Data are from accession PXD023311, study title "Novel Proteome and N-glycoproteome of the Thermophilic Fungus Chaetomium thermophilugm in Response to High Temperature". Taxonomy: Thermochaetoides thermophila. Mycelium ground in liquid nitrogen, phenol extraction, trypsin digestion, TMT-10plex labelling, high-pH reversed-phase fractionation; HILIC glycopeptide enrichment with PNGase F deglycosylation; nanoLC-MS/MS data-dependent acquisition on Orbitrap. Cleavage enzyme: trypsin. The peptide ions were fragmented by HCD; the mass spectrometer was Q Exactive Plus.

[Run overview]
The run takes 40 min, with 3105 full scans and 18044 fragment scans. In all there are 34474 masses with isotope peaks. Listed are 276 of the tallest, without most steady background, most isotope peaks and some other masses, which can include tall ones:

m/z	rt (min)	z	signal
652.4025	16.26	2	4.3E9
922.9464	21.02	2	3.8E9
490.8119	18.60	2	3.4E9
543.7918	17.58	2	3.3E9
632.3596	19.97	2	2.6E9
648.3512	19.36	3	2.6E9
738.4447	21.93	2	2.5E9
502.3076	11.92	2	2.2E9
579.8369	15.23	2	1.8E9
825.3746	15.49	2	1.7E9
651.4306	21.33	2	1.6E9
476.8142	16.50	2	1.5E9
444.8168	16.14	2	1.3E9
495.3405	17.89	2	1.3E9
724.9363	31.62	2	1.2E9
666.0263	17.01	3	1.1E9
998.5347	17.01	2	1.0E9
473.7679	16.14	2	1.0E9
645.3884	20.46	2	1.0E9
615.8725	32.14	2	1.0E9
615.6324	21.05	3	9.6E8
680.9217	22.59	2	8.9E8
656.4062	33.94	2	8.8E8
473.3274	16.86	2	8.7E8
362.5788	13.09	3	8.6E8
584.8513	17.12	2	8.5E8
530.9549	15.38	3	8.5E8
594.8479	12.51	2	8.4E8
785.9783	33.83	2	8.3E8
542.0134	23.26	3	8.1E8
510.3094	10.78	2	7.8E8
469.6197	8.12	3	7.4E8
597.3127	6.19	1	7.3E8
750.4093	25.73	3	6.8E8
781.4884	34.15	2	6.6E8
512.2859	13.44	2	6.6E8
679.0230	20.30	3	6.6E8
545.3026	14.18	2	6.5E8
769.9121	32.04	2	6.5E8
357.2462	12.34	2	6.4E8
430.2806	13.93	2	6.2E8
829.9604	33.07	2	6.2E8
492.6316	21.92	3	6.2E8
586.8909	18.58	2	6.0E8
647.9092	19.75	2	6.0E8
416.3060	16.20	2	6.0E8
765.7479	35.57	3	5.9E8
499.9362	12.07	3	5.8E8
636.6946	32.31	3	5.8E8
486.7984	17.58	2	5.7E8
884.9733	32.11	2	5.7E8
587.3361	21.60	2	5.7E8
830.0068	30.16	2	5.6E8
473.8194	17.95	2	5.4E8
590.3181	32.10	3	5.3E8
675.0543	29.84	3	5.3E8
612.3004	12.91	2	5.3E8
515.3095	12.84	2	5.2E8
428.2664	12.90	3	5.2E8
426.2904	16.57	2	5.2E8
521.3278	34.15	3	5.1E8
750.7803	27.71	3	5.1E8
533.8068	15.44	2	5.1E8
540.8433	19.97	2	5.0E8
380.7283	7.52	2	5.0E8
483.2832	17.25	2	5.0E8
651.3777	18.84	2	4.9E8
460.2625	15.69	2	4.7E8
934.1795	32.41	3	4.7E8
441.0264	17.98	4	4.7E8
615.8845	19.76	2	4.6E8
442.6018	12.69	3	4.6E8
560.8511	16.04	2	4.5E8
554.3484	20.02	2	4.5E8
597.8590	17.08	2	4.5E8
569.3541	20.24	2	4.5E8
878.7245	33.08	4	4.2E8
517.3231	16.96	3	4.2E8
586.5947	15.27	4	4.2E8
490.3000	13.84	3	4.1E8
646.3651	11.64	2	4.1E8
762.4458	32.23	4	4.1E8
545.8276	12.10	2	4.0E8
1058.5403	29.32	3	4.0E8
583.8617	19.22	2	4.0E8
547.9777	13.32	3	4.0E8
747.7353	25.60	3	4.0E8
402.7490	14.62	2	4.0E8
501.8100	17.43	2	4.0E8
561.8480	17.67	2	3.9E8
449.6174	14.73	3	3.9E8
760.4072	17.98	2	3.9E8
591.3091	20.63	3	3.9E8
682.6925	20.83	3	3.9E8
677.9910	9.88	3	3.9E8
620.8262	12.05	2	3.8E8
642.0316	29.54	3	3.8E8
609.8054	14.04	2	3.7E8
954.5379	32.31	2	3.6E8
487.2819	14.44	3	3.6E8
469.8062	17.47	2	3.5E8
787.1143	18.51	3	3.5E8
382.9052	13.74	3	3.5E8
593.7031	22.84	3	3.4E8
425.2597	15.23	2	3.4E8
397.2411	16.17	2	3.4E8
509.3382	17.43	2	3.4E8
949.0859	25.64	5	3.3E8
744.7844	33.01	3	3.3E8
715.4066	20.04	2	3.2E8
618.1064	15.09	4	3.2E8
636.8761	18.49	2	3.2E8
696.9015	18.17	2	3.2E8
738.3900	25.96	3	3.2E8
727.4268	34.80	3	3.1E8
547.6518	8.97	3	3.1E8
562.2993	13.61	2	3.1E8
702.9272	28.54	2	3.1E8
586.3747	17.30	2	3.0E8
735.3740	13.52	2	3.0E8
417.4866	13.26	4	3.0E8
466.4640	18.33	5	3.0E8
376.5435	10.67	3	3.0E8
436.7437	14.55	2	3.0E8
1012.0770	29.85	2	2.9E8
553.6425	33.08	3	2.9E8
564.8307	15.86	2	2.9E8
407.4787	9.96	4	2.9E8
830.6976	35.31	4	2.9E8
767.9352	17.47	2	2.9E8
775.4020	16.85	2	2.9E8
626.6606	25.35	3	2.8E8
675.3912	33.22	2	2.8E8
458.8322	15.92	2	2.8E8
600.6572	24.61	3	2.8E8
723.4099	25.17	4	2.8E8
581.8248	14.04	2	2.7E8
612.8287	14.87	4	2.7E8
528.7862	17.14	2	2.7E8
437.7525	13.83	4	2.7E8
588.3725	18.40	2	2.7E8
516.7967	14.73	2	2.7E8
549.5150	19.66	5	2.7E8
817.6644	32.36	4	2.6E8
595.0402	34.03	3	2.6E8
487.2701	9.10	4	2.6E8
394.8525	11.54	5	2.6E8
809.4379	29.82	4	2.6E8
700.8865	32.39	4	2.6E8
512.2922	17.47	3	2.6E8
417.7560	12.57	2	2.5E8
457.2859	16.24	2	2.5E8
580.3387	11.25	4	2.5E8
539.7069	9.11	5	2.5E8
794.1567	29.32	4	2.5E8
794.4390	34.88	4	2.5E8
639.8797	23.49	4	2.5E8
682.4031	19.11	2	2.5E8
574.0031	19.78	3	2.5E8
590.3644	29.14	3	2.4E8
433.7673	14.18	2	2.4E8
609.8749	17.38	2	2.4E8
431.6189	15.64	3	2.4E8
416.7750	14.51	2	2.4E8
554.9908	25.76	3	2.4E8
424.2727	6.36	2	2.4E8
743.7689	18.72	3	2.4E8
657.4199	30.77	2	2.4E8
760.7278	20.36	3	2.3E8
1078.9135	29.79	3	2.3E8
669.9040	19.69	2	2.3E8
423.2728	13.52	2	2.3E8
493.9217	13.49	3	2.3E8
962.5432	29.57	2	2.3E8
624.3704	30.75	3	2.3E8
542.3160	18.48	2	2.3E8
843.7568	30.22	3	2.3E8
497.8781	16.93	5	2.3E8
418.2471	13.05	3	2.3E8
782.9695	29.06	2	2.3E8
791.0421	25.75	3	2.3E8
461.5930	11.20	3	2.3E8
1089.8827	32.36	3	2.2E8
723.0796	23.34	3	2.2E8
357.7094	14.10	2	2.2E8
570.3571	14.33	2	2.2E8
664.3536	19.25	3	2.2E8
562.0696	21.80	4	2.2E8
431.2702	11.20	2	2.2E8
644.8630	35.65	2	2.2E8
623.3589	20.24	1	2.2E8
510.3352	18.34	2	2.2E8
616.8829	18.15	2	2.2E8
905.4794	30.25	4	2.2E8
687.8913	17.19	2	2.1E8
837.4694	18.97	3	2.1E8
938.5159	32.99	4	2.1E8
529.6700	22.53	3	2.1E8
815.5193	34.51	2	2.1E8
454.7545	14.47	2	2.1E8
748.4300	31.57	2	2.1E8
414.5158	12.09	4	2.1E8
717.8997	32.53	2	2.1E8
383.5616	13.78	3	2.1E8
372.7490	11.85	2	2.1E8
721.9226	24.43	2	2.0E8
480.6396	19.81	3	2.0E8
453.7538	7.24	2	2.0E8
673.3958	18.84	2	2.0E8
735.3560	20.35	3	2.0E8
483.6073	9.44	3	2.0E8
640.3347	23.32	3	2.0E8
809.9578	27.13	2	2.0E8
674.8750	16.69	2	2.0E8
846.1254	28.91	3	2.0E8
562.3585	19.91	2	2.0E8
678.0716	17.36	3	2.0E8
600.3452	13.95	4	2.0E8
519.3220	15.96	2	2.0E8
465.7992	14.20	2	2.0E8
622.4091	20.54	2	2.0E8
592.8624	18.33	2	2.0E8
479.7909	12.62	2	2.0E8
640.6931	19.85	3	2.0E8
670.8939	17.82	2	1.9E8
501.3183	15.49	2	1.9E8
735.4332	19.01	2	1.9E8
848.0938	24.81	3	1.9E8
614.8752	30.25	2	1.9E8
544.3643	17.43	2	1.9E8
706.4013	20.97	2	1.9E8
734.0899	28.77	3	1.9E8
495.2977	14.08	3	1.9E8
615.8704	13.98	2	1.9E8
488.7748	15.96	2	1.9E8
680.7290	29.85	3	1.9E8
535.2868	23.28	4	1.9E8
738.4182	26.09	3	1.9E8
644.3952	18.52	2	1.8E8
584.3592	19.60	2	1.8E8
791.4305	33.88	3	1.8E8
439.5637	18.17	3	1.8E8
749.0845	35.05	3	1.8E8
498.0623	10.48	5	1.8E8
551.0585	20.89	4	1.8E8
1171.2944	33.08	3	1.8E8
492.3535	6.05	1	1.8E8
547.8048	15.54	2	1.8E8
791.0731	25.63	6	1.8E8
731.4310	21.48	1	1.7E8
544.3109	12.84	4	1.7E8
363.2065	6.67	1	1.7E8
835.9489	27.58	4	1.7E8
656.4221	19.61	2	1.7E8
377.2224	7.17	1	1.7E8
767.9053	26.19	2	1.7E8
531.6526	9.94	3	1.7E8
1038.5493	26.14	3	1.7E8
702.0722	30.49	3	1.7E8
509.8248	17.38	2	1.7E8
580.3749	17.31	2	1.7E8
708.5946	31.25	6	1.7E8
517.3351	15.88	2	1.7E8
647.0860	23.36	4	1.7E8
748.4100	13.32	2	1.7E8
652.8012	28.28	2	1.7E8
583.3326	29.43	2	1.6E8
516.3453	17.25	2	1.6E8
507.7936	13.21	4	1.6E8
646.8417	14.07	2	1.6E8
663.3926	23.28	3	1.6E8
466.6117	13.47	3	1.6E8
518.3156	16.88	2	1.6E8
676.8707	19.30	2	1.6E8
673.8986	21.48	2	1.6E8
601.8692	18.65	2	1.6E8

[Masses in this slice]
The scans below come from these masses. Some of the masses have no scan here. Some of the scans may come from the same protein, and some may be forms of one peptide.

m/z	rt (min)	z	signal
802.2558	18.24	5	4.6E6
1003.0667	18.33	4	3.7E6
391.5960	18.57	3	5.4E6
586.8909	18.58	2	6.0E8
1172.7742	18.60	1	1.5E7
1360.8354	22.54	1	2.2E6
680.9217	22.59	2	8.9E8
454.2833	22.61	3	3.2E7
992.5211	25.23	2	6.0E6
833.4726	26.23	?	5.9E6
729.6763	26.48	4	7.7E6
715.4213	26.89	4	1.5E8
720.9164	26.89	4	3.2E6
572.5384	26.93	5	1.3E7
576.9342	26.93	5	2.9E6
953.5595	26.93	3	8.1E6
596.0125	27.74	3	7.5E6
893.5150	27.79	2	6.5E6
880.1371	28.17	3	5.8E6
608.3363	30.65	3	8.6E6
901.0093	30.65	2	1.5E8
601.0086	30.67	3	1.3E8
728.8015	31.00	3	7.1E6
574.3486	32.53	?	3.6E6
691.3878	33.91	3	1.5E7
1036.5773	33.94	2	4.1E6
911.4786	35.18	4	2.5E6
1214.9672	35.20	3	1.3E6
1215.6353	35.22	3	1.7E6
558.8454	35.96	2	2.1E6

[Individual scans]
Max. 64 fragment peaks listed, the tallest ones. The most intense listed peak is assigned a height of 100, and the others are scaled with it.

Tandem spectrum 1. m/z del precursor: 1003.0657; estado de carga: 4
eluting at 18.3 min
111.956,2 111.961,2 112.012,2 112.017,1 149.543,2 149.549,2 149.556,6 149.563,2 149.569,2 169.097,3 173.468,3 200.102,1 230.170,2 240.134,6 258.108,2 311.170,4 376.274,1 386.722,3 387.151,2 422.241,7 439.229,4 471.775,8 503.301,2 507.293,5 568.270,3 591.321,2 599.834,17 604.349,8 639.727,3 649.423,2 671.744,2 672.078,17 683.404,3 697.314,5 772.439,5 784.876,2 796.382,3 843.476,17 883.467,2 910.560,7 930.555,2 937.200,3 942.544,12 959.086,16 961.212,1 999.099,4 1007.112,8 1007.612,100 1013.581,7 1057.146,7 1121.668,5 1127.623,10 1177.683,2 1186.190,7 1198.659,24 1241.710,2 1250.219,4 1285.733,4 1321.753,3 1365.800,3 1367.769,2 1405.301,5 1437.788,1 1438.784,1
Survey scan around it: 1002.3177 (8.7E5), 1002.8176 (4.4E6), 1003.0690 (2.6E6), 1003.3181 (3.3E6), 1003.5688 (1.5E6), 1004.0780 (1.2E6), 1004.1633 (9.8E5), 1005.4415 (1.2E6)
Ranking:
1. (tmt)-TATTPAAVANAPAAAQEEVPPPK(tmt)PPRPLTEAQK(tmt) as its M+2 isotope, probability 99%
Fragment annotation: {"376.27": "y1 +K(tmt)", "1365.80": "y10", "683.40": "y10++", "910.56": "y12++ +PK(tmt)", "959.09": "y13++ +P", "639.73": "y13+++", "1007.61": "y14++ +P", "672.08": "y14+++", "1057.15": "y15++ +V", "1121.67": "y16++ +E", "1186.19": "y17++ +E", "1250.22": "y18++ +Q", "1285.73": "y19++ +A", "1405.30": "y22++ +PAA", "937.20": "y22+++", "503.30": "b3 +(tmt)-TAT", "604.35": "b4 +T", "772.44": "b6 +PA", "843.48": "b7 +A", "942.54": "b8 +V", "1013.58": "b9 +A", "1127.62": "b10 +N", "1198.66": "b11 +A", "1437.79": "b14 +PAA", "999.10": "y14-NH3++", "1177.68": "y17-NH3++", "1241.71": "y18-NH3++", "169.10": "internal PA", "200.10": "internal AQ", "240.13": "internal PAA", "258.11": "internal QE", "311.17": "internal APAA", "387.15": "internal QEE", "439.23": "internal PAAAQ", "568.27": "internal PAAAQE", "649.42": "internal PPPK(tmt)", "230.17": "whole tag", "1438.78": "b14 isotope"}

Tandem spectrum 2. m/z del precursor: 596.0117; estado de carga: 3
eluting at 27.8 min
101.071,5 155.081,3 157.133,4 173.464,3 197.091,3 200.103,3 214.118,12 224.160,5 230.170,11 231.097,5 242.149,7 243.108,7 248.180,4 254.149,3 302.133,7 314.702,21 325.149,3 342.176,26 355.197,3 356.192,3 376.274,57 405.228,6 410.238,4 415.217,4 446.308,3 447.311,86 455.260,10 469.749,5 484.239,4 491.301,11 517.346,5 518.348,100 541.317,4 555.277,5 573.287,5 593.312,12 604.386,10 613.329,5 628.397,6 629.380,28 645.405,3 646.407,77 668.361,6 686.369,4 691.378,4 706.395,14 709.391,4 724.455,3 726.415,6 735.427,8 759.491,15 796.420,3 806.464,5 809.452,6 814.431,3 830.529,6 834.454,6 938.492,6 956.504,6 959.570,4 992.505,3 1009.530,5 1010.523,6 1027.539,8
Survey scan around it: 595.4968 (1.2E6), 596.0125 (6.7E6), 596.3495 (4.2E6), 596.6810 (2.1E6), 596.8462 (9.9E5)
Ranking:
1. VNQIGTLTEAIQAAK(tmt), probability 99%
Fragment annotation: {"376.27": "y1 +K(tmt)", "447.31": "y2 +A", "224.16": "y2++", "518.35": "y3 +A", "646.41": "y4 +Q", "759.49": "y5 +I", "830.53": "y6 +A", "959.57": "y7 +E", "214.12": "b2 +VN", "342.18": "b3 +Q", "455.26": "b4 +I", "613.33": "b6 +GT", "726.42": "b7 +L", "956.50": "b9 +TE", "1027.54": "b10 +A", "628.40": "y4-H2O", "629.38": "y4-NH3", "197.09": "b2-NH3", "325.15": "b3-NH3", "709.39": "b7-NH3", "809.45": "b8-H2O", "938.49": "b9-H2O", "1009.53": "b10-H2O", "200.10": "internal QA", "231.10": "internal TE", "242.15": "internal QI", "243.11": "internal NQ", "302.13": "internal TEA", "356.19": "internal NQI", "415.22": "internal LTEA", "101.07": "Imm-Q", "230.17": "whole tag"}

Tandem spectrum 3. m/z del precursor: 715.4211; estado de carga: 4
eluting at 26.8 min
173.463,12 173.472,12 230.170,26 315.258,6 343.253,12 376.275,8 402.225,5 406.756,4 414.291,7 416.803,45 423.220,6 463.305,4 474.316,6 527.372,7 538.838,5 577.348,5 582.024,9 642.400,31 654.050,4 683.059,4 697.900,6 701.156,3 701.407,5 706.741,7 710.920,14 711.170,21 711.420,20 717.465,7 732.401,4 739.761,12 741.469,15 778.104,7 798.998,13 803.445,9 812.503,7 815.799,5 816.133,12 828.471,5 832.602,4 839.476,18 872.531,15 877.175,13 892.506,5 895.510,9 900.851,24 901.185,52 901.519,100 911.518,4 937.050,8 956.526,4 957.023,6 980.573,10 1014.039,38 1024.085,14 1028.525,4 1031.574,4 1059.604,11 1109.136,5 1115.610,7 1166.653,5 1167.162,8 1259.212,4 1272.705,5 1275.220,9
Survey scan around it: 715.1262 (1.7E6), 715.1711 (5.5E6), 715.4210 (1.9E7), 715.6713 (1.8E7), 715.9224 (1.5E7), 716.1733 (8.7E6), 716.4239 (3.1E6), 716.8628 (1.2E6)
Ranking:
1. (tmt)-IALDVASSEFYK(tmt)EDVK(tmt)K(tmt), probability 99%
Fragment annotation: {"376.28": "y1 +K(tmt)", "832.60": "y3 +VK(tmt)", "416.80": "y3++", "474.32": "y4++ +D", "538.84": "y5++ +E", "717.47": "y6++ +K(tmt)", "799.00": "y7++ +Y", "872.53": "y8++ +F", "582.02": "y8+++", "937.05": "y9++ +E", "980.57": "y10++ +S", "654.05": "y10+++", "1024.09": "y11++ +S", "683.06": "y11+++", "1059.60": "y12++ +A", "706.74": "y12+++", "1109.14": "y13++ +V", "739.76": "y13+++", "1166.65": "y14++ +D", "778.10": "y14+++", "815.80": "y15+++ +L", "839.48": "y16+++ +A", "343.25": "b1 +(tmt)-I", "414.29": "b2 +A", "527.37": "b3 +L", "642.40": "b4 +D", "741.47": "b5 +V", "812.50": "b6 +A", "1115.61": "b9 +SSE", "956.53": "b13++", "1014.04": "b14++ +D", "828.47": "b16+++ +VK(tmt)", "315.26": "a1", "710.92": "prec-H2O++++", "711.17": "prec-NH3++++", "230.17": "whole tag", "711.42": "prec-NH3++++ isotope", "816.13": "y15+++ isotope", "957.02": "b13++ isotope", "1167.16": "y14++ isotope"}

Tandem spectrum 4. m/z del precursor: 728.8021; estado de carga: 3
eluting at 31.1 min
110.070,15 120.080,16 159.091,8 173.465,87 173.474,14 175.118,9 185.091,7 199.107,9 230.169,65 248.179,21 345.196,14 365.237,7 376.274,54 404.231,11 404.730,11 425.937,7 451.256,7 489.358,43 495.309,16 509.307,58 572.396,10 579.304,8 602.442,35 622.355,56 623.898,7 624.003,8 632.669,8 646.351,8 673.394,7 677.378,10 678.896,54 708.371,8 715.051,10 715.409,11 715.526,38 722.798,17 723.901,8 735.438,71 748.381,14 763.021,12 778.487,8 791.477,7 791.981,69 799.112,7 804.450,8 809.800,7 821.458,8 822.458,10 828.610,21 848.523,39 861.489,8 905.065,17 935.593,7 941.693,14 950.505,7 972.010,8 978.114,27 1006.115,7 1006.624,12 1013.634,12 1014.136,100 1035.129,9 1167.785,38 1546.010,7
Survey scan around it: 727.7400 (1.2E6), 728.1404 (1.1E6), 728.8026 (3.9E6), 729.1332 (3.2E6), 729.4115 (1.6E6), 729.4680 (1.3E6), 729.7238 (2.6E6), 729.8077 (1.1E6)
Ranking:
1. (tmt)-SSQQK(tmt)PELLLLLK(tmt), probability 99%
Fragment annotation: {"376.27": "y1 +K(tmt)", "489.36": "y2 +L", "602.44": "y3 +L", "715.53": "y4 +L", "828.61": "y5 +L", "941.69": "y6 +L", "1167.79": "y8 +PE", "763.02": "y9++ +K(tmt)", "404.23": "b2 +(tmt)-SS", "509.31": "b5++ +QQK(tmt)", "622.36": "b7++ +PE", "678.90": "b8++ +L", "735.44": "b9++ +L", "791.98": "b10++ +L", "848.52": "b11++ +L", "905.07": "b12++ +L", "722.80": "prec-H2O+++", "230.17": "whole tag"}

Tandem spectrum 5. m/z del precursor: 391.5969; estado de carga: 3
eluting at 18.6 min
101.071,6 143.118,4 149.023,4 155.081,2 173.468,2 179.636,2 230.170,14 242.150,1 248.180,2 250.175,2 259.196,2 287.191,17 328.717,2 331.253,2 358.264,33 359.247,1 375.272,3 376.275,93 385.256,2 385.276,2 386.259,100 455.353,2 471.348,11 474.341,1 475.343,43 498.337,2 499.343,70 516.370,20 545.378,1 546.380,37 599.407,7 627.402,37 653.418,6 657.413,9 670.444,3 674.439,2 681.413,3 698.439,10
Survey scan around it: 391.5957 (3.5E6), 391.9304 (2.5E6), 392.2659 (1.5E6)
Ranking:
1. (tmt)-GVLQAVK(tmt), probability 99%
Fragment annotation: {"376.28": "y1 +K(tmt)", "475.34": "y2 +V", "546.38": "y3 +A", "674.44": "y4 +Q", "287.19": "b1 +(tmt)-G", "386.26": "b2 +V", "499.34": "b3 +L", "627.40": "b4 +Q", "698.44": "b5 +A", "359.25": "y1-NH3", "657.41": "y4-NH3", "681.41": "b5-NH3", "259.20": "a1", "358.26": "a2", "471.35": "a3", "599.41": "a4", "670.44": "a5", "242.15": "internal LQ", "101.07": "Imm-Q", "230.17": "whole tag"}

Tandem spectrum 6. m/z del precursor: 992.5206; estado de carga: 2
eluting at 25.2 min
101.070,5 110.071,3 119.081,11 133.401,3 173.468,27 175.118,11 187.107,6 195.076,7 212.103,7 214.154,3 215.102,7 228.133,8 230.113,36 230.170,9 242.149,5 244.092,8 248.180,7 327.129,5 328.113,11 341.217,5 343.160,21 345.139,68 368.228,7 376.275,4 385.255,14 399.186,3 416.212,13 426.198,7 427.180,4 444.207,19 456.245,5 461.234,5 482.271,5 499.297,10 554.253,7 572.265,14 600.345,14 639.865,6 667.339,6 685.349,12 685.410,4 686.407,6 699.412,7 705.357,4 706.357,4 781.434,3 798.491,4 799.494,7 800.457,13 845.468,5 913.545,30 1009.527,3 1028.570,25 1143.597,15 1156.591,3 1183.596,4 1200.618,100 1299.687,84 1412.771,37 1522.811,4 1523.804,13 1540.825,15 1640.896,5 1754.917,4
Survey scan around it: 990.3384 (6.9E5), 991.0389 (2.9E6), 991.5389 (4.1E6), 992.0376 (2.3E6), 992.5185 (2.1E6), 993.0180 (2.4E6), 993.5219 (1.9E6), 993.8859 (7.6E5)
Ranking:
1. TQDVQIVGDDLTVTNPLR, probability 99%
Fragment annotation: {"175.12": "y1 +R", "385.26": "y3 +PL", "499.30": "y4 +N", "600.35": "y5 +T", "699.41": "y6 +V", "800.46": "y7 +T", "913.55": "y8 +L", "1028.57": "y9 +D", "1143.60": "y10 +D", "1200.62": "y11 +G", "1299.69": "y12 +V", "1412.77": "y13 +I", "1540.83": "y14 +Q", "1754.92": "y16 +DV", "230.11": "b2 +TQ", "345.14": "b3 +D", "444.21": "b4 +V", "572.27": "b5 +Q", "685.35": "b6 +I", "368.23": "y3-NH3", "482.27": "y4-NH3", "1183.60": "y11-NH3", "1522.81": "y14-H2O", "1523.80": "y14-NH3", "212.10": "b2-H2O", "327.13": "b3-H2O", "328.11": "b3-NH3", "426.20": "b4-H2O", "427.18": "b4-NH3", "554.25": "b5-H2O", "667.34": "b6-H2O", "416.21": "a4", "187.11": "internal DV-CO", "214.15": "internal QI-CO", "215.10": "internal DV", "228.13": "internal VQ", "242.15": "internal QI", "244.09": "internal QD", "341.22": "internal VQI", "343.16": "internal QDV", "456.25": "internal DVQI", "101.07": "Imm-Q"}

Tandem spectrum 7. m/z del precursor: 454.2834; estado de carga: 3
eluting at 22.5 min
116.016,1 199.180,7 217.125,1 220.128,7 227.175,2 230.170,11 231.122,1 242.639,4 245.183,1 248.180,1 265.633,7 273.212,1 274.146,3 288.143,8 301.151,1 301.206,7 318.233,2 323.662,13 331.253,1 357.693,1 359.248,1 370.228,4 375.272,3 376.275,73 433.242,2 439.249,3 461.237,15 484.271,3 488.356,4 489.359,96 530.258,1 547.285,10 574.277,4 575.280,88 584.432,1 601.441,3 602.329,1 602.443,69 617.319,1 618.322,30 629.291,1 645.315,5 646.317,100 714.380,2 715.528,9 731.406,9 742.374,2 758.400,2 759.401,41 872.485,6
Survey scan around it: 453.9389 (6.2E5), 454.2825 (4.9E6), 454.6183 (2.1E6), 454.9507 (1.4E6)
Ranking:
1. (tmt)-AC(cam)NALLLK(tmt), probability 99%
Fragment annotation: {"376.28": "y1 +K(tmt)", "489.36": "y2 +L", "245.18": "y2++", "602.44": "y3 +L", "715.53": "y4 +L", "301.21": "b1 +(tmt)-A", "461.24": "b2 +C(cam)", "575.28": "b3 +N", "646.32": "b4 +A", "759.40": "b5 +L", "872.49": "b6 +L", "359.25": "y1-NH3", "584.43": "y3-H2O", "629.29": "b4-NH3", "742.37": "b5-NH3", "273.21": "a1", "433.24": "a2", "547.29": "a3", "618.32": "a4", "731.41": "a5", "199.18": "internal LL-CO", "227.18": "internal LL", "230.17": "whole tag"}

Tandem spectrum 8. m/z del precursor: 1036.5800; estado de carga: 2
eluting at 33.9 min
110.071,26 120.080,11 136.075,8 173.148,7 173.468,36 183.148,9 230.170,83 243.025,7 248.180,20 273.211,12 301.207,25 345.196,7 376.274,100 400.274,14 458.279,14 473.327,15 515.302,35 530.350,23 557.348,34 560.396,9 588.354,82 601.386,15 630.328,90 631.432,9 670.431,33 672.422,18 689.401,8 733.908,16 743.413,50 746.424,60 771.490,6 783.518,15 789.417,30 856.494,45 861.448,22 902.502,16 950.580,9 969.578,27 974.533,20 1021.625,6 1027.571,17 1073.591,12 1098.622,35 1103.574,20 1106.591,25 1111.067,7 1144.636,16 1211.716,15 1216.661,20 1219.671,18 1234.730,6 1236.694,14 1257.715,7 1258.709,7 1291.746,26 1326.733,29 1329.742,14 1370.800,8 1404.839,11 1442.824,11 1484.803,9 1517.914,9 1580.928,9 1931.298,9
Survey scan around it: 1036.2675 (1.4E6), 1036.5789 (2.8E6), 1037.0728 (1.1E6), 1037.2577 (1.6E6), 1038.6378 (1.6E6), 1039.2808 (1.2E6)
Ranking:
1. (tmt)-AVDDILLELDGTPN(deam)K(tmt), probability 98%
Fragment annotation: {"376.27": "y1 +K(tmt)", "588.35": "y3 +PN(deam)", "689.40": "y4 +T", "746.42": "y5 +G", "861.45": "y6 +D", "974.53": "y7 +L", "1103.57": "y8 +E", "1216.66": "y9 +L", "1329.74": "y10 +L", "1442.82": "y11 +I", "301.21": "b1 +(tmt)-A", "400.27": "b2 +V", "515.30": "b3 +D", "630.33": "b4 +D", "743.41": "b5 +I", "856.49": "b6 +L", "969.58": "b7 +L", "1098.62": "b8 +E", "1211.72": "b9 +L", "1326.73": "b10 +D", "1484.80": "b12 +GT", "273.21": "a1", "1027.57": "prec-H2O++", "230.17": "whole tag"}

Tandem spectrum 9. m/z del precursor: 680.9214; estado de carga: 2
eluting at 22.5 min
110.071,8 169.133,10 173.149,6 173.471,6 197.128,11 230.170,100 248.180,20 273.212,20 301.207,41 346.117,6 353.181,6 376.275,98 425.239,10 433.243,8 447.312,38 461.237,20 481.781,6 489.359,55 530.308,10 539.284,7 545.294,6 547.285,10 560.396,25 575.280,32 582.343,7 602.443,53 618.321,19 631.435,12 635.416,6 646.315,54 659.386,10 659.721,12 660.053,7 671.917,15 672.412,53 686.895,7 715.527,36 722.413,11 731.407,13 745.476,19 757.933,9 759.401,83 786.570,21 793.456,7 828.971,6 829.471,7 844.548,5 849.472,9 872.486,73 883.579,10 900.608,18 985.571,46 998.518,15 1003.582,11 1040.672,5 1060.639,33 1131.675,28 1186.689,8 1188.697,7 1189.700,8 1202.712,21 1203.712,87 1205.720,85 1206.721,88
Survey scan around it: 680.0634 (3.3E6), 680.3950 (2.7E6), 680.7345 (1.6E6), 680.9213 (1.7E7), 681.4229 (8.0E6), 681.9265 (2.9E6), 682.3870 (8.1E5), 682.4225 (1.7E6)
The same neutral mass as scan 7, at another charge and at about the same time. The peaks in common include that scan's b3, b4, b5, b6, y1, y2, y3 and y4.
Ranking:
1. (tmt)-AC(cam)NALLLK(tmt), probability 99%
Fragment annotation: {"376.28": "y1 +K(tmt)", "489.36": "y2 +L", "602.44": "y3 +L", "715.53": "y4 +L", "786.57": "y5 +A", "900.61": "y6 +N", "1060.64": "y7 +C(cam)", "301.21": "b1 +(tmt)-A", "461.24": "b2 +C(cam)", "575.28": "b3 +N", "646.32": "b4 +A", "759.40": "b5 +L", "872.49": "b6 +L", "985.57": "b7 +L", "883.58": "y6-NH3", "273.21": "a1", "433.24": "a2", "547.29": "a3", "618.32": "a4", "731.41": "a5", "671.92": "prec-H2O++", "672.41": "prec-NH3++", "346.12": "internal C(cam)NA", "230.17": "whole tag"}
Likely interfering peptide: (tmt)-APM(ox)TPPGTPVVNALAK(tmt) (3+), giving y2 447.31, b3 545.29, y3 560.40, y4 631.44, y5 745.48, y6 844.55, b8 998.52, y8 1040.67

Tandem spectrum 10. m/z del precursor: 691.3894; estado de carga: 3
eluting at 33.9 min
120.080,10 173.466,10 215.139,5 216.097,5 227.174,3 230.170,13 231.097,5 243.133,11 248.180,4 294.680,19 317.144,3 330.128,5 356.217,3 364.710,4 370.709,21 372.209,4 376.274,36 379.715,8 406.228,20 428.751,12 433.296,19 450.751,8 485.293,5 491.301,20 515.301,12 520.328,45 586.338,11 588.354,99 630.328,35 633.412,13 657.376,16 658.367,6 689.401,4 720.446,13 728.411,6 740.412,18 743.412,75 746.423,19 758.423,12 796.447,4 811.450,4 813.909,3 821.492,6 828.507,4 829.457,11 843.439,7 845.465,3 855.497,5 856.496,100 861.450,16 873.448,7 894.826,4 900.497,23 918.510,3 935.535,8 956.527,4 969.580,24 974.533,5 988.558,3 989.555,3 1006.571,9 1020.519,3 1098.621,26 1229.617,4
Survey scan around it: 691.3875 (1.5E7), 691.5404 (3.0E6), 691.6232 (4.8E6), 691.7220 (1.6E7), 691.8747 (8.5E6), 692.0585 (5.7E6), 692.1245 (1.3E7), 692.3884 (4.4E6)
The same neutral mass as scan 8, in a different charge state and at about the same time. Shared peaks include that scan's b7, b8, y1, y3, y4, y5, y6 and y7.
Ranking:
1. (tmt)-AVDDILLELDGTPN(deam)K(tmt), probability 99%
Fragment annotation: {"376.27": "y1 +K(tmt)", "491.30": "y2 +N(deam)", "588.35": "y3 +P", "294.68": "y3++", "689.40": "y4 +T", "746.42": "y5 +G", "861.45": "y6 +D", "974.53": "y7 +L", "515.30": "b3 +(tmt)-AVD", "630.33": "b4 +D", "743.41": "b5 +I", "856.50": "b6 +L", "969.58": "b7 +L", "1098.62": "b8 +E", "728.41": "y5-H2O", "364.71": "y5-H2O++", "843.44": "y6-H2O", "956.53": "y7-H2O", "828.51": "a6", "215.14": "internal LE-CO", "227.17": "internal IL", "243.13": "internal LE", "330.13": "internal VDD", "356.22": "internal LLE", "230.17": "whole tag"}

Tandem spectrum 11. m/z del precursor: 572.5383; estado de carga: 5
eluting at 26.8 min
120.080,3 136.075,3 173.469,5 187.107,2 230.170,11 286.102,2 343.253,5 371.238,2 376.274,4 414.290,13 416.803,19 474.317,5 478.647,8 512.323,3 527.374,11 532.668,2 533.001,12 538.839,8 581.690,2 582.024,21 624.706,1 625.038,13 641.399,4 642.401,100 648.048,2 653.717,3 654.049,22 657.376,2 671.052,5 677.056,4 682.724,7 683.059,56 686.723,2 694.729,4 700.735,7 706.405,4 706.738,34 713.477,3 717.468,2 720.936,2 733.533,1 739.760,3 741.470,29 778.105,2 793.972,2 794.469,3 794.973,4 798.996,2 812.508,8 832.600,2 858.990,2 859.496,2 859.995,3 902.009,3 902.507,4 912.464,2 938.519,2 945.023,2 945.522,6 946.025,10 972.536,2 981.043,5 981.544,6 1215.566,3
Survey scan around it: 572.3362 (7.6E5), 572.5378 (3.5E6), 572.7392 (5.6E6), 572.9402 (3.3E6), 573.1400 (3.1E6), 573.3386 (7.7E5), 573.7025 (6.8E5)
Same neutral mass as scan 3, in a different charge state and at about the same time. Shared peaks include that scan's y6++, y7++, y8+++, y10+++, y11+++, y12+++, y13+++ and y14+++.
Ranking:
1. (tmt)-IALDVASSEFYK(tmt)EDVK(tmt)K(tmt), probability 99%
Fragment annotation: {"376.27": "y1 +K(tmt)", "733.53": "y2 +K(tmt)", "832.60": "y3 +V", "416.80": "y3++", "474.32": "y4++ +D", "538.84": "y5++ +E", "717.47": "y6++ +K(tmt)", "478.65": "y6+++", "799.00": "y7++ +Y", "533.00": "y7+++", "582.02": "y8+++ +F", "625.04": "y9+++ +E", "654.05": "y10+++ +S", "683.06": "y11+++ +S", "706.74": "y12+++ +A", "739.76": "y13+++ +V", "778.11": "y14+++ +D", "343.25": "b1 +(tmt)-I", "414.29": "b2 +A", "527.37": "b3 +L", "642.40": "b4 +D", "741.47": "b5 +V", "812.51": "b6 +A", "713.48": "a5", "120.08": "Imm-F", "136.08": "Imm-Y", "230.17": "whole tag"}

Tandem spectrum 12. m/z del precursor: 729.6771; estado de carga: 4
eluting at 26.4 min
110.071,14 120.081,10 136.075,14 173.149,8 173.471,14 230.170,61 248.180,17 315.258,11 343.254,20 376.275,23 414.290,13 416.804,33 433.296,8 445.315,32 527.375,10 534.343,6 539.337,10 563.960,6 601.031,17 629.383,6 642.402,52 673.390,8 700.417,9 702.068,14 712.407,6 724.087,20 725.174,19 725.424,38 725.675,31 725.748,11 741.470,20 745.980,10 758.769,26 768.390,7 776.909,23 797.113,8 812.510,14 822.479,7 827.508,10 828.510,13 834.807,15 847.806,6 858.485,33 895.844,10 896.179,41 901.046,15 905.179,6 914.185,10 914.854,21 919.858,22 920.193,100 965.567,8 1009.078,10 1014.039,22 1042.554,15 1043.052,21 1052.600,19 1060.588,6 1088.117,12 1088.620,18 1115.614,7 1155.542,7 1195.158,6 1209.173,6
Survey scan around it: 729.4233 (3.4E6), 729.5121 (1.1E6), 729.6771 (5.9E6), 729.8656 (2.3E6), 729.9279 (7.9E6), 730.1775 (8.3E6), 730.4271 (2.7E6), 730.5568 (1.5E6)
Ranking:
1. (tmt)-IALDVASSEFYK(tmt)ED(cam)VK(tmt)K(tmt), probability 40%
2. (tmt)-IALDVASSEFYK(tmt)E(cam)DVK(tmt)K(tmt), probability 30%
Fragment annotation (top candidate): {"376.28": "y1 +K(tmt)", "416.80": "y3++ +VK(tmt)", "745.98": "y6++ +K(tmt)ED(cam)", "827.51": "y7++ +Y", "901.05": "y8++ +F", "601.03": "y8+++", "965.57": "y9++ +E", "1009.08": "y10++ +S", "1052.60": "y11++ +S", "702.07": "y11+++", "1088.12": "y12++ +A", "725.75": "y12+++", "758.77": "y13+++ +V", "1195.16": "y14++ +D", "797.11": "y14+++", "834.81": "y15+++ +L", "858.49": "y16+++ +A", "343.25": "b1 +(tmt)-I", "414.29": "b2 +A", "527.38": "b3 +L", "642.40": "b4 +D", "741.47": "b5 +V", "812.51": "b6 +A", "1115.61": "b9 +SSE", "1042.55": "b14++", "315.26": "a1", "725.17": "prec-H2O++++", "725.42": "prec-NH3++++", "629.38": "internal D(cam)VK(tmt)", "120.08": "Imm-F", "136.08": "Imm-Y", "230.17": "whole tag", "725.68": "prec-NH3++++ isotope", "1043.05": "b14++ isotope", "1088.62": "y12++ isotope"}

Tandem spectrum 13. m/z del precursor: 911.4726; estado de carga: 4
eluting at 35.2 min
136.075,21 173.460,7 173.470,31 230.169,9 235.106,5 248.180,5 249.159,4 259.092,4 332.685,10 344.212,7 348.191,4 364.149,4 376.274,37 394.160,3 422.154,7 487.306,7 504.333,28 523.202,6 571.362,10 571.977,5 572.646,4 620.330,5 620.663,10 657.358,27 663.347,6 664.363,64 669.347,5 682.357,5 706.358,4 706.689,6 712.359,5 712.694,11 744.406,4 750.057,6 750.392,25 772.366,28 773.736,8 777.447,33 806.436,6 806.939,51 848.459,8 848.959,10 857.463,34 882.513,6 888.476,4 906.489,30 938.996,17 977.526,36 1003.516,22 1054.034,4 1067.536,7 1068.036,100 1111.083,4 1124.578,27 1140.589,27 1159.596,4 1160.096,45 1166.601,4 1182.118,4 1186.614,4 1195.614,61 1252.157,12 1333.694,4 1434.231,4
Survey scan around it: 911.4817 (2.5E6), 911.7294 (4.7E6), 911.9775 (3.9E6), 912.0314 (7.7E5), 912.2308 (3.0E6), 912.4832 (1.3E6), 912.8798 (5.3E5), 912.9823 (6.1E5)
Ranking:
1. (tmt)-NPESDPSK(tmt)WLTYEELAALYAELC(cam)QK(tmt), probability 90%
Fragment annotation: {"376.27": "y1 +K(tmt)", "504.33": "y2 +Q", "664.36": "y3 +C(cam)", "332.69": "y3++", "777.45": "y4 +L", "906.49": "y5 +E", "977.53": "y6 +A", "1140.59": "y7 +Y", "344.21": "b1 +(tmt)-N", "772.37": "b5", "657.36": "b8++ +PSK(tmt)", "750.39": "b9++ +W", "806.94": "b10++ +L", "857.46": "b11++ +T", "939.00": "b12++ +Y", "1003.52": "b13++ +E", "1068.04": "b14++ +E", "1124.58": "b15++ +L", "1160.10": "b16++ +A", "1195.61": "b17++ +A", "1252.16": "b18++ +L", "1333.69": "b19++ +Y", "487.31": "y2-NH3", "888.48": "y5-H2O", "848.46": "b11-H2O++", "1186.61": "b17-H2O++", "235.11": "internal YA", "259.09": "internal EE", "348.19": "internal ALY", "364.15": "internal YAE", "394.16": "internal TYE", "422.15": "internal YEE", "523.20": "internal TYEE", "136.08": "Imm-Y", "230.17": "whole tag", "848.96": "b11-H2O++ isotope"}

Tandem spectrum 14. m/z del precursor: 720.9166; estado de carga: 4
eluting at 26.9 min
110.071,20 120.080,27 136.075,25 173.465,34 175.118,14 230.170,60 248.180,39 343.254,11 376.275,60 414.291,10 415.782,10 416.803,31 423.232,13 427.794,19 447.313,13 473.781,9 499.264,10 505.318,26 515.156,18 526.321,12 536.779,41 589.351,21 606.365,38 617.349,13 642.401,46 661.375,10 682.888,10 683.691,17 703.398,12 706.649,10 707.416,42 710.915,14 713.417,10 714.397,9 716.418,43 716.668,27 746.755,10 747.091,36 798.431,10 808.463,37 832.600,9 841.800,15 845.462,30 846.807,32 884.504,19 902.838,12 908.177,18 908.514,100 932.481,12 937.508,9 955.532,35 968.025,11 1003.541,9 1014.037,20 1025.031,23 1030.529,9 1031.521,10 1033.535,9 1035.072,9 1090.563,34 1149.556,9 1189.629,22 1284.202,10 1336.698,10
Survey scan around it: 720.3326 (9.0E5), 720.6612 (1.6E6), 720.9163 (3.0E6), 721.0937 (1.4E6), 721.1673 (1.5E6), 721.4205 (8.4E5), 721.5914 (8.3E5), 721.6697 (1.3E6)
Against scan 3, this peptide measures about 21.98 Da heavier. The peaks in common include scan 3's b1, b2, b4, y1, y3 and y3++. Shifted by that mass, divided by the ion's charge: scan 3's b14++ to 1025.03, y8+++ to 589.35, y10+++ to 661.38, y11++ to 1035.07, y13+++ to 747.09.
Ranking:
1. (tmt)-IALDVASSEFYK(tmt)EDVK(tmt)K(tmt) plus a sodium ion in place of a proton (+21.982 Da), site not determined, probability 90%
Fragment annotation: {"376.28": "y1 +K(tmt)", "832.60": "y3 +VK(tmt)", "416.80": "y3++", "589.35": "y8+++", "661.38": "y10+++ +SE", "1035.07": "y11++ +S", "747.09": "y13+++ +VA", "846.81": "y16+++ +ALD", "343.25": "b1 +(tmt)-I", "414.29": "b2 +A", "642.40": "b4 +LD", "1025.03": "b14++", "716.42": "prec-H2O++++", "120.08": "Imm-F", "136.08": "Imm-Y", "230.17": "whole tag", "716.67": "prec-H2O++++ isotope"}

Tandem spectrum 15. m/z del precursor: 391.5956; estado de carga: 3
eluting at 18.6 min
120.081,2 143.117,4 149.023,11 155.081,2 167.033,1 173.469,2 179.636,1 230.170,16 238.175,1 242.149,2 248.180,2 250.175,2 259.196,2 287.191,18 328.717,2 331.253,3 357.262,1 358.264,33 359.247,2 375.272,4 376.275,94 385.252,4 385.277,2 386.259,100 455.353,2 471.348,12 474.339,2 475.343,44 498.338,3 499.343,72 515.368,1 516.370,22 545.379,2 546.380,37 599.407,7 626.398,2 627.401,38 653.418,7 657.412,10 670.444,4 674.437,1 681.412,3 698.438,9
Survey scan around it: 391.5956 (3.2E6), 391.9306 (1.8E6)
The same precursor as scan 5 and at about the same time. Shared peaks include that scan's b2, b3, b4, b5, y1, y2, y3 and y4.
Ranking:
1. (tmt)-GVLQAVK(tmt), probability 99%
Fragment annotation: {"376.28": "y1 +K(tmt)", "475.34": "y2 +V", "238.18": "y2++", "546.38": "y3 +A", "674.44": "y4 +Q", "287.19": "b1 +(tmt)-G", "386.26": "b2 +V", "499.34": "b3 +L", "627.40": "b4 +Q", "698.44": "b5 +A", "359.25": "y1-NH3", "657.41": "y4-NH3", "681.41": "b5-NH3", "259.20": "a1", "358.26": "a2", "471.35": "a3", "599.41": "a4", "670.44": "a5", "242.15": "internal LQ", "230.17": "whole tag"}

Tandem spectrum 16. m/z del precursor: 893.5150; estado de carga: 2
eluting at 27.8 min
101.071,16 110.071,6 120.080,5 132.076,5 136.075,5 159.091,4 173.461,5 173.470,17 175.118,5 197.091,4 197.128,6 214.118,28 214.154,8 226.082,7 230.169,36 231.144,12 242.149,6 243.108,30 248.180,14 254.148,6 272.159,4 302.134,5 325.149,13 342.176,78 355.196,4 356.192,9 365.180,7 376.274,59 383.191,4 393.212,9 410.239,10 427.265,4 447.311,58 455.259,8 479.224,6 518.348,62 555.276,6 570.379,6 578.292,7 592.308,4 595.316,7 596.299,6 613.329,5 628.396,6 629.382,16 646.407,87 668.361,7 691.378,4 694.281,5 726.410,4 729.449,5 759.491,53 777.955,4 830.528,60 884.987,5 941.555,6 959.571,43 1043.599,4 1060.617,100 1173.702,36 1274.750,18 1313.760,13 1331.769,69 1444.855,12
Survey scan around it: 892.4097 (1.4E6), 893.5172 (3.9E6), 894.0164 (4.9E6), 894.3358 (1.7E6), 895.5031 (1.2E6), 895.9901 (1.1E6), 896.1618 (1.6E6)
Same neutral mass as scan 2, in a different charge state and at about the same time. Shared peaks include that scan's b7, y1, y2, y3, y4, y5, y6 and y7.
Ranking:
1. VNQIGTLTEAIQAAK(tmt), probability 99%
Fragment annotation: {"376.27": "y1 +K(tmt)", "447.31": "y2 +A", "518.35": "y3 +A", "646.41": "y4 +Q", "759.49": "y5 +I", "830.53": "y6 +A", "959.57": "y7 +E", "1060.62": "y8 +T", "1173.70": "y9 +L", "1274.75": "y10 +T", "1331.77": "y11 +G", "1444.86": "y12 +I", "214.12": "b2 +VN", "342.18": "b3 +Q", "455.26": "b4 +I", "613.33": "b6 +GT", "726.41": "b7 +L", "628.40": "y4-H2O", "629.38": "y4-NH3", "941.56": "y7-H2O", "1043.60": "y8-NH3", "1313.76": "y11-H2O", "777.96": "y13-H2O++", "197.09": "b2-NH3", "325.15": "b3-NH3", "595.32": "b6-H2O", "596.30": "b6-NH3", "427.27": "a4", "214.15": "internal QI-CO", "242.15": "internal QI", "243.11": "internal NQ", "254.15": "internal IGT-H2O", "272.16": "internal IGT", "302.13": "internal TEA", "356.19": "internal NQI", "101.07": "Imm-Q", "230.17": "whole tag"}

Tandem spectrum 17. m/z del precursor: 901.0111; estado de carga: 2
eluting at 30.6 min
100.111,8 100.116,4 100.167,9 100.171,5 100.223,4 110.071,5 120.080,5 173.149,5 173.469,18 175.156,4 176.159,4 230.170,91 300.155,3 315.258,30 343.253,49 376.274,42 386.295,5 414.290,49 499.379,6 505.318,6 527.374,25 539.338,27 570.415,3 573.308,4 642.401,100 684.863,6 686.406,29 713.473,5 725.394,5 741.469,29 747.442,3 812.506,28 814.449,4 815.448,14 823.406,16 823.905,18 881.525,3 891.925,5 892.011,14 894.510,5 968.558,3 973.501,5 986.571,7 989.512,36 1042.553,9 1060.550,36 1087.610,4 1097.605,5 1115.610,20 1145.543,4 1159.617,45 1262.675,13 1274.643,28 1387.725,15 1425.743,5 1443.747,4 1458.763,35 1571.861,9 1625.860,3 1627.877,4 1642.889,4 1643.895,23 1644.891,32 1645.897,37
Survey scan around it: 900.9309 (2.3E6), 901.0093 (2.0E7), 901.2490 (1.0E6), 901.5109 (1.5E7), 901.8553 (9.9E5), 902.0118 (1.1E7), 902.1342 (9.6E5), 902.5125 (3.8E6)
Relative to scan 11, this peptide measures about 1057.65 Da lighter. The peaks in common include that scan's b1, b2, b3, b4, b5, b6 and y1.
Ranking:
1. (tmt)-IALDVASSEFYK(tmt), probability 99%
Fragment annotation: {"376.27": "y1 +K(tmt)", "539.34": "y2 +Y", "686.41": "y3 +F", "815.45": "y4 +E", "989.51": "y6 +SS", "1060.55": "y7 +A", "1159.62": "y8 +V", "1274.64": "y9 +D", "1387.73": "y10 +L", "1458.76": "y11 +A", "343.25": "b1 +(tmt)-I", "414.29": "b2 +A", "527.37": "b3 +L", "642.40": "b4 +D", "741.47": "b5 +V", "812.51": "b6 +A", "986.57": "b8 +SS", "1115.61": "b9 +E", "1262.68": "b10 +F", "1425.74": "b11 +Y", "881.53": "b7-H2O", "968.56": "b8-H2O", "1097.61": "b9-H2O", "315.26": "a1", "386.30": "a2", "499.38": "a3", "713.47": "a5", "1087.61": "a9", "892.01": "prec-H2O++", "300.16": "internal ALD", "120.08": "Imm-F", "230.17": "whole tag"}

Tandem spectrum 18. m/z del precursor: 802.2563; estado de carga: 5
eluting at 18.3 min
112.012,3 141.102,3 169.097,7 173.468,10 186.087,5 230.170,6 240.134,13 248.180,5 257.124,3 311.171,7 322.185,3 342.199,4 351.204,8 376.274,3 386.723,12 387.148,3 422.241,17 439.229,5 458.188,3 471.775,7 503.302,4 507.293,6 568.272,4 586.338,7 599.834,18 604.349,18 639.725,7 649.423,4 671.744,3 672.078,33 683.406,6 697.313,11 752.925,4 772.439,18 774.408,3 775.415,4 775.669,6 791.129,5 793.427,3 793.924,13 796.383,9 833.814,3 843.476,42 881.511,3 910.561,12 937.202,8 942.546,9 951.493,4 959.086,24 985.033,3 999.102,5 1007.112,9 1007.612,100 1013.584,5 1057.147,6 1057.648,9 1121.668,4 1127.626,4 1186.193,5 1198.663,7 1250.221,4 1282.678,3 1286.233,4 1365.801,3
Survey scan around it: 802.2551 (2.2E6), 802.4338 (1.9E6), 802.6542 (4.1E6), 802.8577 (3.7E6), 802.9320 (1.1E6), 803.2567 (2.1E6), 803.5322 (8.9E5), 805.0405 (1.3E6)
Ranking:
1. (tmt)-TATTPAAVANAPAAAQEEVPPPK(tmt)PPRPLTEAQK(tmt), probability 99%
Fragment annotation: {"376.27": "y1 +K(tmt)", "1365.80": "y10", "683.41": "y10++", "910.56": "y12++ +PK(tmt)", "959.09": "y13++ +P", "639.73": "y13+++", "1007.61": "y14++ +P", "672.08": "y14+++", "1057.15": "y15++ +V", "1121.67": "y16++ +E", "1186.19": "y17++ +E", "791.13": "y17+++", "1250.22": "y18++ +Q", "833.81": "y18+++", "937.20": "y22+++", "503.30": "b3 +(tmt)-TAT", "604.35": "b4 +T", "772.44": "b6 +PA", "843.48": "b7 +A", "942.55": "b8 +V", "1013.58": "b9 +A", "1127.63": "b10 +N", "1198.66": "b11 +A", "999.10": "y14-NH3++", "586.34": "b4-H2O", "141.10": "internal PA-CO", "169.10": "internal PA", "186.09": "internal AN", "240.13": "internal PAA", "257.12": "internal ANA", "311.17": "internal APAA", "387.15": "internal QEE", "439.23": "internal PAAAQ", "458.19": "internal AQEE", "568.27": "internal PAAAQE", "649.42": "internal PPPK(tmt)", "230.17": "whole tag", "1057.65": "y15++ isotope"}

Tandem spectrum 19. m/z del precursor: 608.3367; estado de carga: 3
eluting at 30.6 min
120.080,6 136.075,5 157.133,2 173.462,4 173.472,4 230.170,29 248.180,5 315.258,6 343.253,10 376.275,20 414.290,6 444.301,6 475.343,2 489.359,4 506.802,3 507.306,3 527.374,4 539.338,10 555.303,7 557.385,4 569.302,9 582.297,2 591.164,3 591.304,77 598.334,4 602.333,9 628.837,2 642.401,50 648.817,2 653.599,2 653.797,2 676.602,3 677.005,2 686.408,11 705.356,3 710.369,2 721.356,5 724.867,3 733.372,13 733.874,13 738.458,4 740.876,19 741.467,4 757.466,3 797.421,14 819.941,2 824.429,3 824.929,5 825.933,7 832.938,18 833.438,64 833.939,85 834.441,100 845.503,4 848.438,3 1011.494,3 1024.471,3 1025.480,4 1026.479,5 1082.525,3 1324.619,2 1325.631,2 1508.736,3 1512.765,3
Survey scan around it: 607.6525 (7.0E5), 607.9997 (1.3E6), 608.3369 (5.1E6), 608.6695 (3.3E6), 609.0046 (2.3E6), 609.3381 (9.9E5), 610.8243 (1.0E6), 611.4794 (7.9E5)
Relative to scan 17, this peptide measures about 21.98 Da heavier. Shared peaks include scan 17's b1, b2, b3, b4, b5, y1, y2 and y3. Moved by the same mass: scan 17's y6 to 1011.49, y7 to 1082.53.
Ranking:
1. (tmt)-IALDVASSEFYK(tmt) with a sodium ion in place of a proton (+21.982 Da) (unlocalised), probability 90%
Fragment annotation: {"376.28": "y1 +K(tmt)", "539.34": "y2 +Y", "686.41": "y3 +F", "1011.49": "y6 +SSE(na)", "1082.53": "y7 +A", "591.30": "y8++ +V", "648.82": "y9++ +D", "705.36": "y10++ +L", "740.88": "y11++ +A", "343.25": "b1 +(tmt)-I", "414.29": "b2 +A", "527.37": "b3 +L", "642.40": "b4 +D", "741.47": "b5 +V", "582.30": "y8-H2O++", "315.26": "a1", "602.33": "prec-H2O+++", "120.08": "Imm-F", "136.08": "Imm-Y", "230.17": "whole tag"}

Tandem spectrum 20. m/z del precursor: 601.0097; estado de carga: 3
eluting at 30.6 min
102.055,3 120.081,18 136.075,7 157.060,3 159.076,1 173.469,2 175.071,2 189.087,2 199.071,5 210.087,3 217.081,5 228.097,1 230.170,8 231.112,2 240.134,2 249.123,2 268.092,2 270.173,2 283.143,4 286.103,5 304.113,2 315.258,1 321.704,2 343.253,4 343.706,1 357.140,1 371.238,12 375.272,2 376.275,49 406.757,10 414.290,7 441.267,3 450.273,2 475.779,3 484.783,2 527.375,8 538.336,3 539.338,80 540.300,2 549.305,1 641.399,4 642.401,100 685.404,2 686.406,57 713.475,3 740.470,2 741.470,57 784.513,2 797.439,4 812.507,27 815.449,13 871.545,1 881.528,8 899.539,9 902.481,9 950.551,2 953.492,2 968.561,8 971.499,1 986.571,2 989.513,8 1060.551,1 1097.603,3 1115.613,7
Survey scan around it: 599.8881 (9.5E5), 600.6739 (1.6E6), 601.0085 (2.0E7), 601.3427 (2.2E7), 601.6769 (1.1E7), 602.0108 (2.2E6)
Same neutral mass as scan 17, at another charge and at about the same time. The peaks in common include that scan's b8, b9, y1, y2, y3, y4, y6 and y7.
Ranking:
1. (tmt)-IALDVASSEFYK(tmt), probability 99%
Fragment annotation: {"376.28": "y1 +K(tmt)", "539.34": "y2 +Y", "270.17": "y2++", "686.41": "y3 +F", "343.71": "y3++", "815.45": "y4 +E", "902.48": "y5 +S", "989.51": "y6 +S", "1060.55": "y7 +A", "343.25": "b1 +(tmt)-I", "414.29": "b2 +A", "527.38": "b3 +L", "642.40": "b4 +D", "741.47": "b5 +V", "812.51": "b6 +A", "899.54": "b7 +S", "986.57": "b8 +S", "1115.61": "b9 +E", "797.44": "y4-H2O", "971.50": "y6-H2O", "881.53": "b7-H2O", "968.56": "b8-H2O", "1097.60": "b9-H2O", "315.26": "a1", "713.48": "a5", "784.51": "a6", "871.55": "a7", "157.06": "internal SS-H2O", "159.08": "internal AS", "175.07": "internal SS", "189.09": "internal SE-CO", "199.07": "internal SE-H2O", "217.08": "internal SE", "286.10": "internal SSE-H2O", "304.11": "internal SSE", "102.06": "Imm-E", "120.08": "Imm-F", "136.08": "Imm-Y", "230.17": "whole tag"}

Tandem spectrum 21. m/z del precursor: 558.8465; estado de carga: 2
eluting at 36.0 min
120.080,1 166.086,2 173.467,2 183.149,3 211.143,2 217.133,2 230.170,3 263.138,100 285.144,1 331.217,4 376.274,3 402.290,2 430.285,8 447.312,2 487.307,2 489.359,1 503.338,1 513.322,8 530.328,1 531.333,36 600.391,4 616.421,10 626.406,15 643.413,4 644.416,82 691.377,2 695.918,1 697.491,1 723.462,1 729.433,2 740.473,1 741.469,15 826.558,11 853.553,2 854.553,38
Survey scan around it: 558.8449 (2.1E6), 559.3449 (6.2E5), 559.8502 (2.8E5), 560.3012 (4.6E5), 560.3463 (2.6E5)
Ranking:
1. (tmt)-TVTIPLPF, probability 99%
Fragment annotation: {"166.09": "y1 +F", "263.14": "y2 +P", "331.22": "b1 +(tmt)-T", "430.29": "b2 +V", "531.33": "b3 +T", "644.42": "b4 +I", "741.47": "b5 +P", "854.55": "b6 +L", "513.32": "b3-H2O", "626.41": "b4-H2O", "723.46": "b5-H2O", "402.29": "a2", "503.34": "a3", "616.42": "a4", "826.56": "a6", "183.15": "internal IP-CO", "211.14": "internal IP", "120.08": "Imm-F", "230.17": "whole tag"}

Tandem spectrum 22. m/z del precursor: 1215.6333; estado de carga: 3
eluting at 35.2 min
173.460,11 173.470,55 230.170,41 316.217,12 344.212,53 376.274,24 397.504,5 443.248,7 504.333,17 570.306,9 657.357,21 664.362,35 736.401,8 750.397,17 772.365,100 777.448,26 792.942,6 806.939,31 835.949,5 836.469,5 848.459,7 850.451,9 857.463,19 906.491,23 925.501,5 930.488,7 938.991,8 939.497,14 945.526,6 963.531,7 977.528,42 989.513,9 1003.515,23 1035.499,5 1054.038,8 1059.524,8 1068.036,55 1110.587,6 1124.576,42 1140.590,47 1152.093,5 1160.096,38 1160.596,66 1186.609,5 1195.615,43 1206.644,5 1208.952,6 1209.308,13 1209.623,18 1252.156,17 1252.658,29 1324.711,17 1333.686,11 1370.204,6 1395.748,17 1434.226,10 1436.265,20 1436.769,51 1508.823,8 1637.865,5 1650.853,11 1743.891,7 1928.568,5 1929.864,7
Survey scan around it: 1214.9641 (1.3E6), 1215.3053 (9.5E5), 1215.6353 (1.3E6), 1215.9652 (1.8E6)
Ranking:
1. (tmt)-NPESDPSK(tmt)WLTYEELAALYAELC(cam)QK(tmt) as its M+2 isotope, probability 99%
Fragment annotation: {"376.27": "y1 +K(tmt)", "504.33": "y2 +Q", "664.36": "y3 +C(cam)", "777.45": "y4 +L", "906.49": "y5 +E", "977.53": "y6 +A", "1140.59": "y7 +Y", "1324.71": "y9 +AL", "1395.75": "y10 +A", "1508.82": "y11 +L", "1637.87": "y12 +E", "1436.27": "y20++", "344.21": "b1 +(tmt)-N", "570.31": "b3 +PE", "772.37": "b5 +SD", "657.36": "b8++ +PSK(tmt)", "750.40": "b9++ +W", "806.94": "b10++ +L", "857.46": "b11++ +T", "938.99": "b12++ +Y", "1003.52": "b13++ +E", "1068.04": "b14++ +E", "1124.58": "b15++ +L", "1160.10": "b16++ +A", "1195.62": "b17++ +A", "1252.16": "b18++ +L", "1333.69": "b19++ +Y", "848.46": "b11-H2O++", "930.49": "b12-NH3++", "1059.52": "b14-NH3++", "1186.61": "b17-H2O++", "316.22": "a1", "230.17": "whole tag", "939.50": "b12++ isotope", "1160.60": "b16++ isotope", "1252.66": "b18++ isotope", "1436.77": "y20++ isotope"}

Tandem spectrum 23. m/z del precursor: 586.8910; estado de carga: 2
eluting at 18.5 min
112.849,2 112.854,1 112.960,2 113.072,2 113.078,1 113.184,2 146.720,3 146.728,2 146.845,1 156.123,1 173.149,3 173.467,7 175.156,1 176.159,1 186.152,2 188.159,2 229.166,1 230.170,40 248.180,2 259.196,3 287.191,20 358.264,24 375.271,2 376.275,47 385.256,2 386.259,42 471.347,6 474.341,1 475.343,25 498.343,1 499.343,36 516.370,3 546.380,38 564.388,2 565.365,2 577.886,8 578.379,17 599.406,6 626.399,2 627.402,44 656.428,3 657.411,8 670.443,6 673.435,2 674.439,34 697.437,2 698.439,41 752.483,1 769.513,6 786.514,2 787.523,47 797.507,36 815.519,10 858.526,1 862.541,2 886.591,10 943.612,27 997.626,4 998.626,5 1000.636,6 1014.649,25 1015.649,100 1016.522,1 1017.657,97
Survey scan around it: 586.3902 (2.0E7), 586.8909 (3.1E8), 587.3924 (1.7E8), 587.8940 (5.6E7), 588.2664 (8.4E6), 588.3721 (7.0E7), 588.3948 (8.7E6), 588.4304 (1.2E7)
The same neutral mass as scan 5, at another charge and at about the same time. Shared peaks include scan 5's b2, b3, b4, b5, y1, y2, y3 and y4.
Ranking:
1. (tmt)-GVLQAVK(tmt), probability 99%
Fragment annotation: {"376.28": "y1 +K(tmt)", "475.34": "y2 +V", "546.38": "y3 +A", "674.44": "y4 +Q", "787.52": "y5 +L", "886.59": "y6 +V", "287.19": "b1 +(tmt)-G", "386.26": "b2 +V", "499.34": "b3 +L", "627.40": "b4 +Q", "698.44": "b5 +A", "797.51": "b6 +V", "656.43": "y4-H2O", "657.41": "y4-NH3", "259.20": "a1", "358.26": "a2", "471.35": "a3", "599.41": "a4", "670.44": "a5", "769.51": "a6", "577.89": "prec-H2O++", "578.38": "prec-NH3++", "230.17": "whole tag"}

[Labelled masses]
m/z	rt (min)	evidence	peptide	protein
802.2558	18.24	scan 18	(tmt)-TATTPAAVANAPAAAQEEVPPPK(tmt)PPRPLTEAQK(tmt)	Cyclin dependent-like protein (G0RZD3)
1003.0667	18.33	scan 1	(tmt)-TATTPAAVANAPAAAQEEVPPPK(tmt)PPRPLTEAQK(tmt) as its M+2 isotope	Cyclin dependent-like protein (G0RZD3)
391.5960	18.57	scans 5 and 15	(tmt)-GVLQAVK(tmt)	Enolase (G0SGR6)
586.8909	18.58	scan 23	(tmt)-GVLQAVK(tmt)	Enolase (G0SGR6)
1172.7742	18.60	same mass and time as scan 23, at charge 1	(tmt)-GVLQAVK(tmt)	Enolase (G0SGR6)
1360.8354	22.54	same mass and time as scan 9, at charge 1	(tmt)-AC(cam)NALLLK(tmt)	Enolase (G0SGR6)
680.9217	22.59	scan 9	(tmt)-AC(cam)NALLLK(tmt)	Enolase (G0SGR6)
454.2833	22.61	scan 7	(tmt)-AC(cam)NALLLK(tmt)	Enolase (G0SGR6)
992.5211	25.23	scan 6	TQDVQIVGDDLTVTNPLR	Enolase (G0SGR6)
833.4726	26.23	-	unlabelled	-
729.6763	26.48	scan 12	(tmt)-IALDVASSEFYK(tmt)ED(cam)VK(tmt)K(tmt) (only a guess)	Enolase (G0SGR6), if the peptide is right
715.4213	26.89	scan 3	(tmt)-IALDVASSEFYK(tmt)EDVK(tmt)K(tmt)	Enolase (G0SGR6)
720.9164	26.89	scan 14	(tmt)-IALDVASSEFYK(tmt)EDVK(tmt)K(tmt), carrying a sodium ion in place of a proton (+21.982 Da) at an undetermined site	Enolase (G0SGR6)
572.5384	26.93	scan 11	(tmt)-IALDVASSEFYK(tmt)EDVK(tmt)K(tmt)	Enolase (G0SGR6)
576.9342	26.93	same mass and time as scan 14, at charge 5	(tmt)-IALDVASSEFYK(tmt)EDVK(tmt)K(tmt) with a sodium ion in place of a proton (+21.982 Da); the site is not settled	Enolase (G0SGR6)
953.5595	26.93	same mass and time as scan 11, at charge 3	(tmt)-IALDVASSEFYK(tmt)EDVK(tmt)K(tmt)	Enolase (G0SGR6)
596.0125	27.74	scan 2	VNQIGTLTEAIQAAK(tmt)	Enolase (G0SGR6)
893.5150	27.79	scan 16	VNQIGTLTEAIQAAK(tmt)	Enolase (G0SGR6)
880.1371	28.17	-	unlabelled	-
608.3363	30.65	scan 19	(tmt)-IALDVASSEFYK(tmt) + a sodium ion in place of a proton (+21.982 Da) (site open)	Enolase (G0SGR6)
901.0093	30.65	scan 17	(tmt)-IALDVASSEFYK(tmt)	Enolase (G0SGR6)
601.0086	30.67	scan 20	(tmt)-IALDVASSEFYK(tmt)	Enolase (G0SGR6)
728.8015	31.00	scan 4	(tmt)-SSQQK(tmt)PELLLLLK(tmt)	Cyclin dependent-like protein (G0RZD3)
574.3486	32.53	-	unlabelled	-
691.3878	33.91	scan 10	(tmt)-AVDDILLELDGTPN(deam)K(tmt)	Enolase (G0SGR6)
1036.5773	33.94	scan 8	(tmt)-AVDDILLELDGTPN(deam)K(tmt)	Enolase (G0SGR6)
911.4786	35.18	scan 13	(tmt)-NPESDPSK(tmt)WLTYEELAALYAELC(cam)QK(tmt)	Enolase (G0SGR6)
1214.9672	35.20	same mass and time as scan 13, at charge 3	(tmt)-NPESDPSK(tmt)WLTYEELAALYAELC(cam)QK(tmt)	Enolase (G0SGR6)
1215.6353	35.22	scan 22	(tmt)-NPESDPSK(tmt)WLTYEELAALYAELC(cam)QK(tmt) as its M+2 isotope	Enolase (G0SGR6)
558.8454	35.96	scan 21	(tmt)-TVTIPLPF	Cyclin dependent-like protein (G0RZD3)

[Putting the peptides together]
- Scans 1, 4, 18 and 21: 3 peptides of Cyclin dependent-like protein (CTHT_0002560, G0RZD3, Chaetomium thermophilum). These scans cover residues 40-72, 951-963 and 1301-1308 of its 1576 residues.
- Scans 2, 3, 5, 6, 7, 8, 9, 10, 11, 13, 14, 15, 16, 17, 19, 20, 22 and 23: 8 peptides of Enolase (CTHT_0067300, G0SGR6, Chaetomium thermophilum). These scans cover residues 61-67, 89-103, 243-259, 266-290, 314-331 and 340-362 of its 438 residues. Scan 12 may belong here too.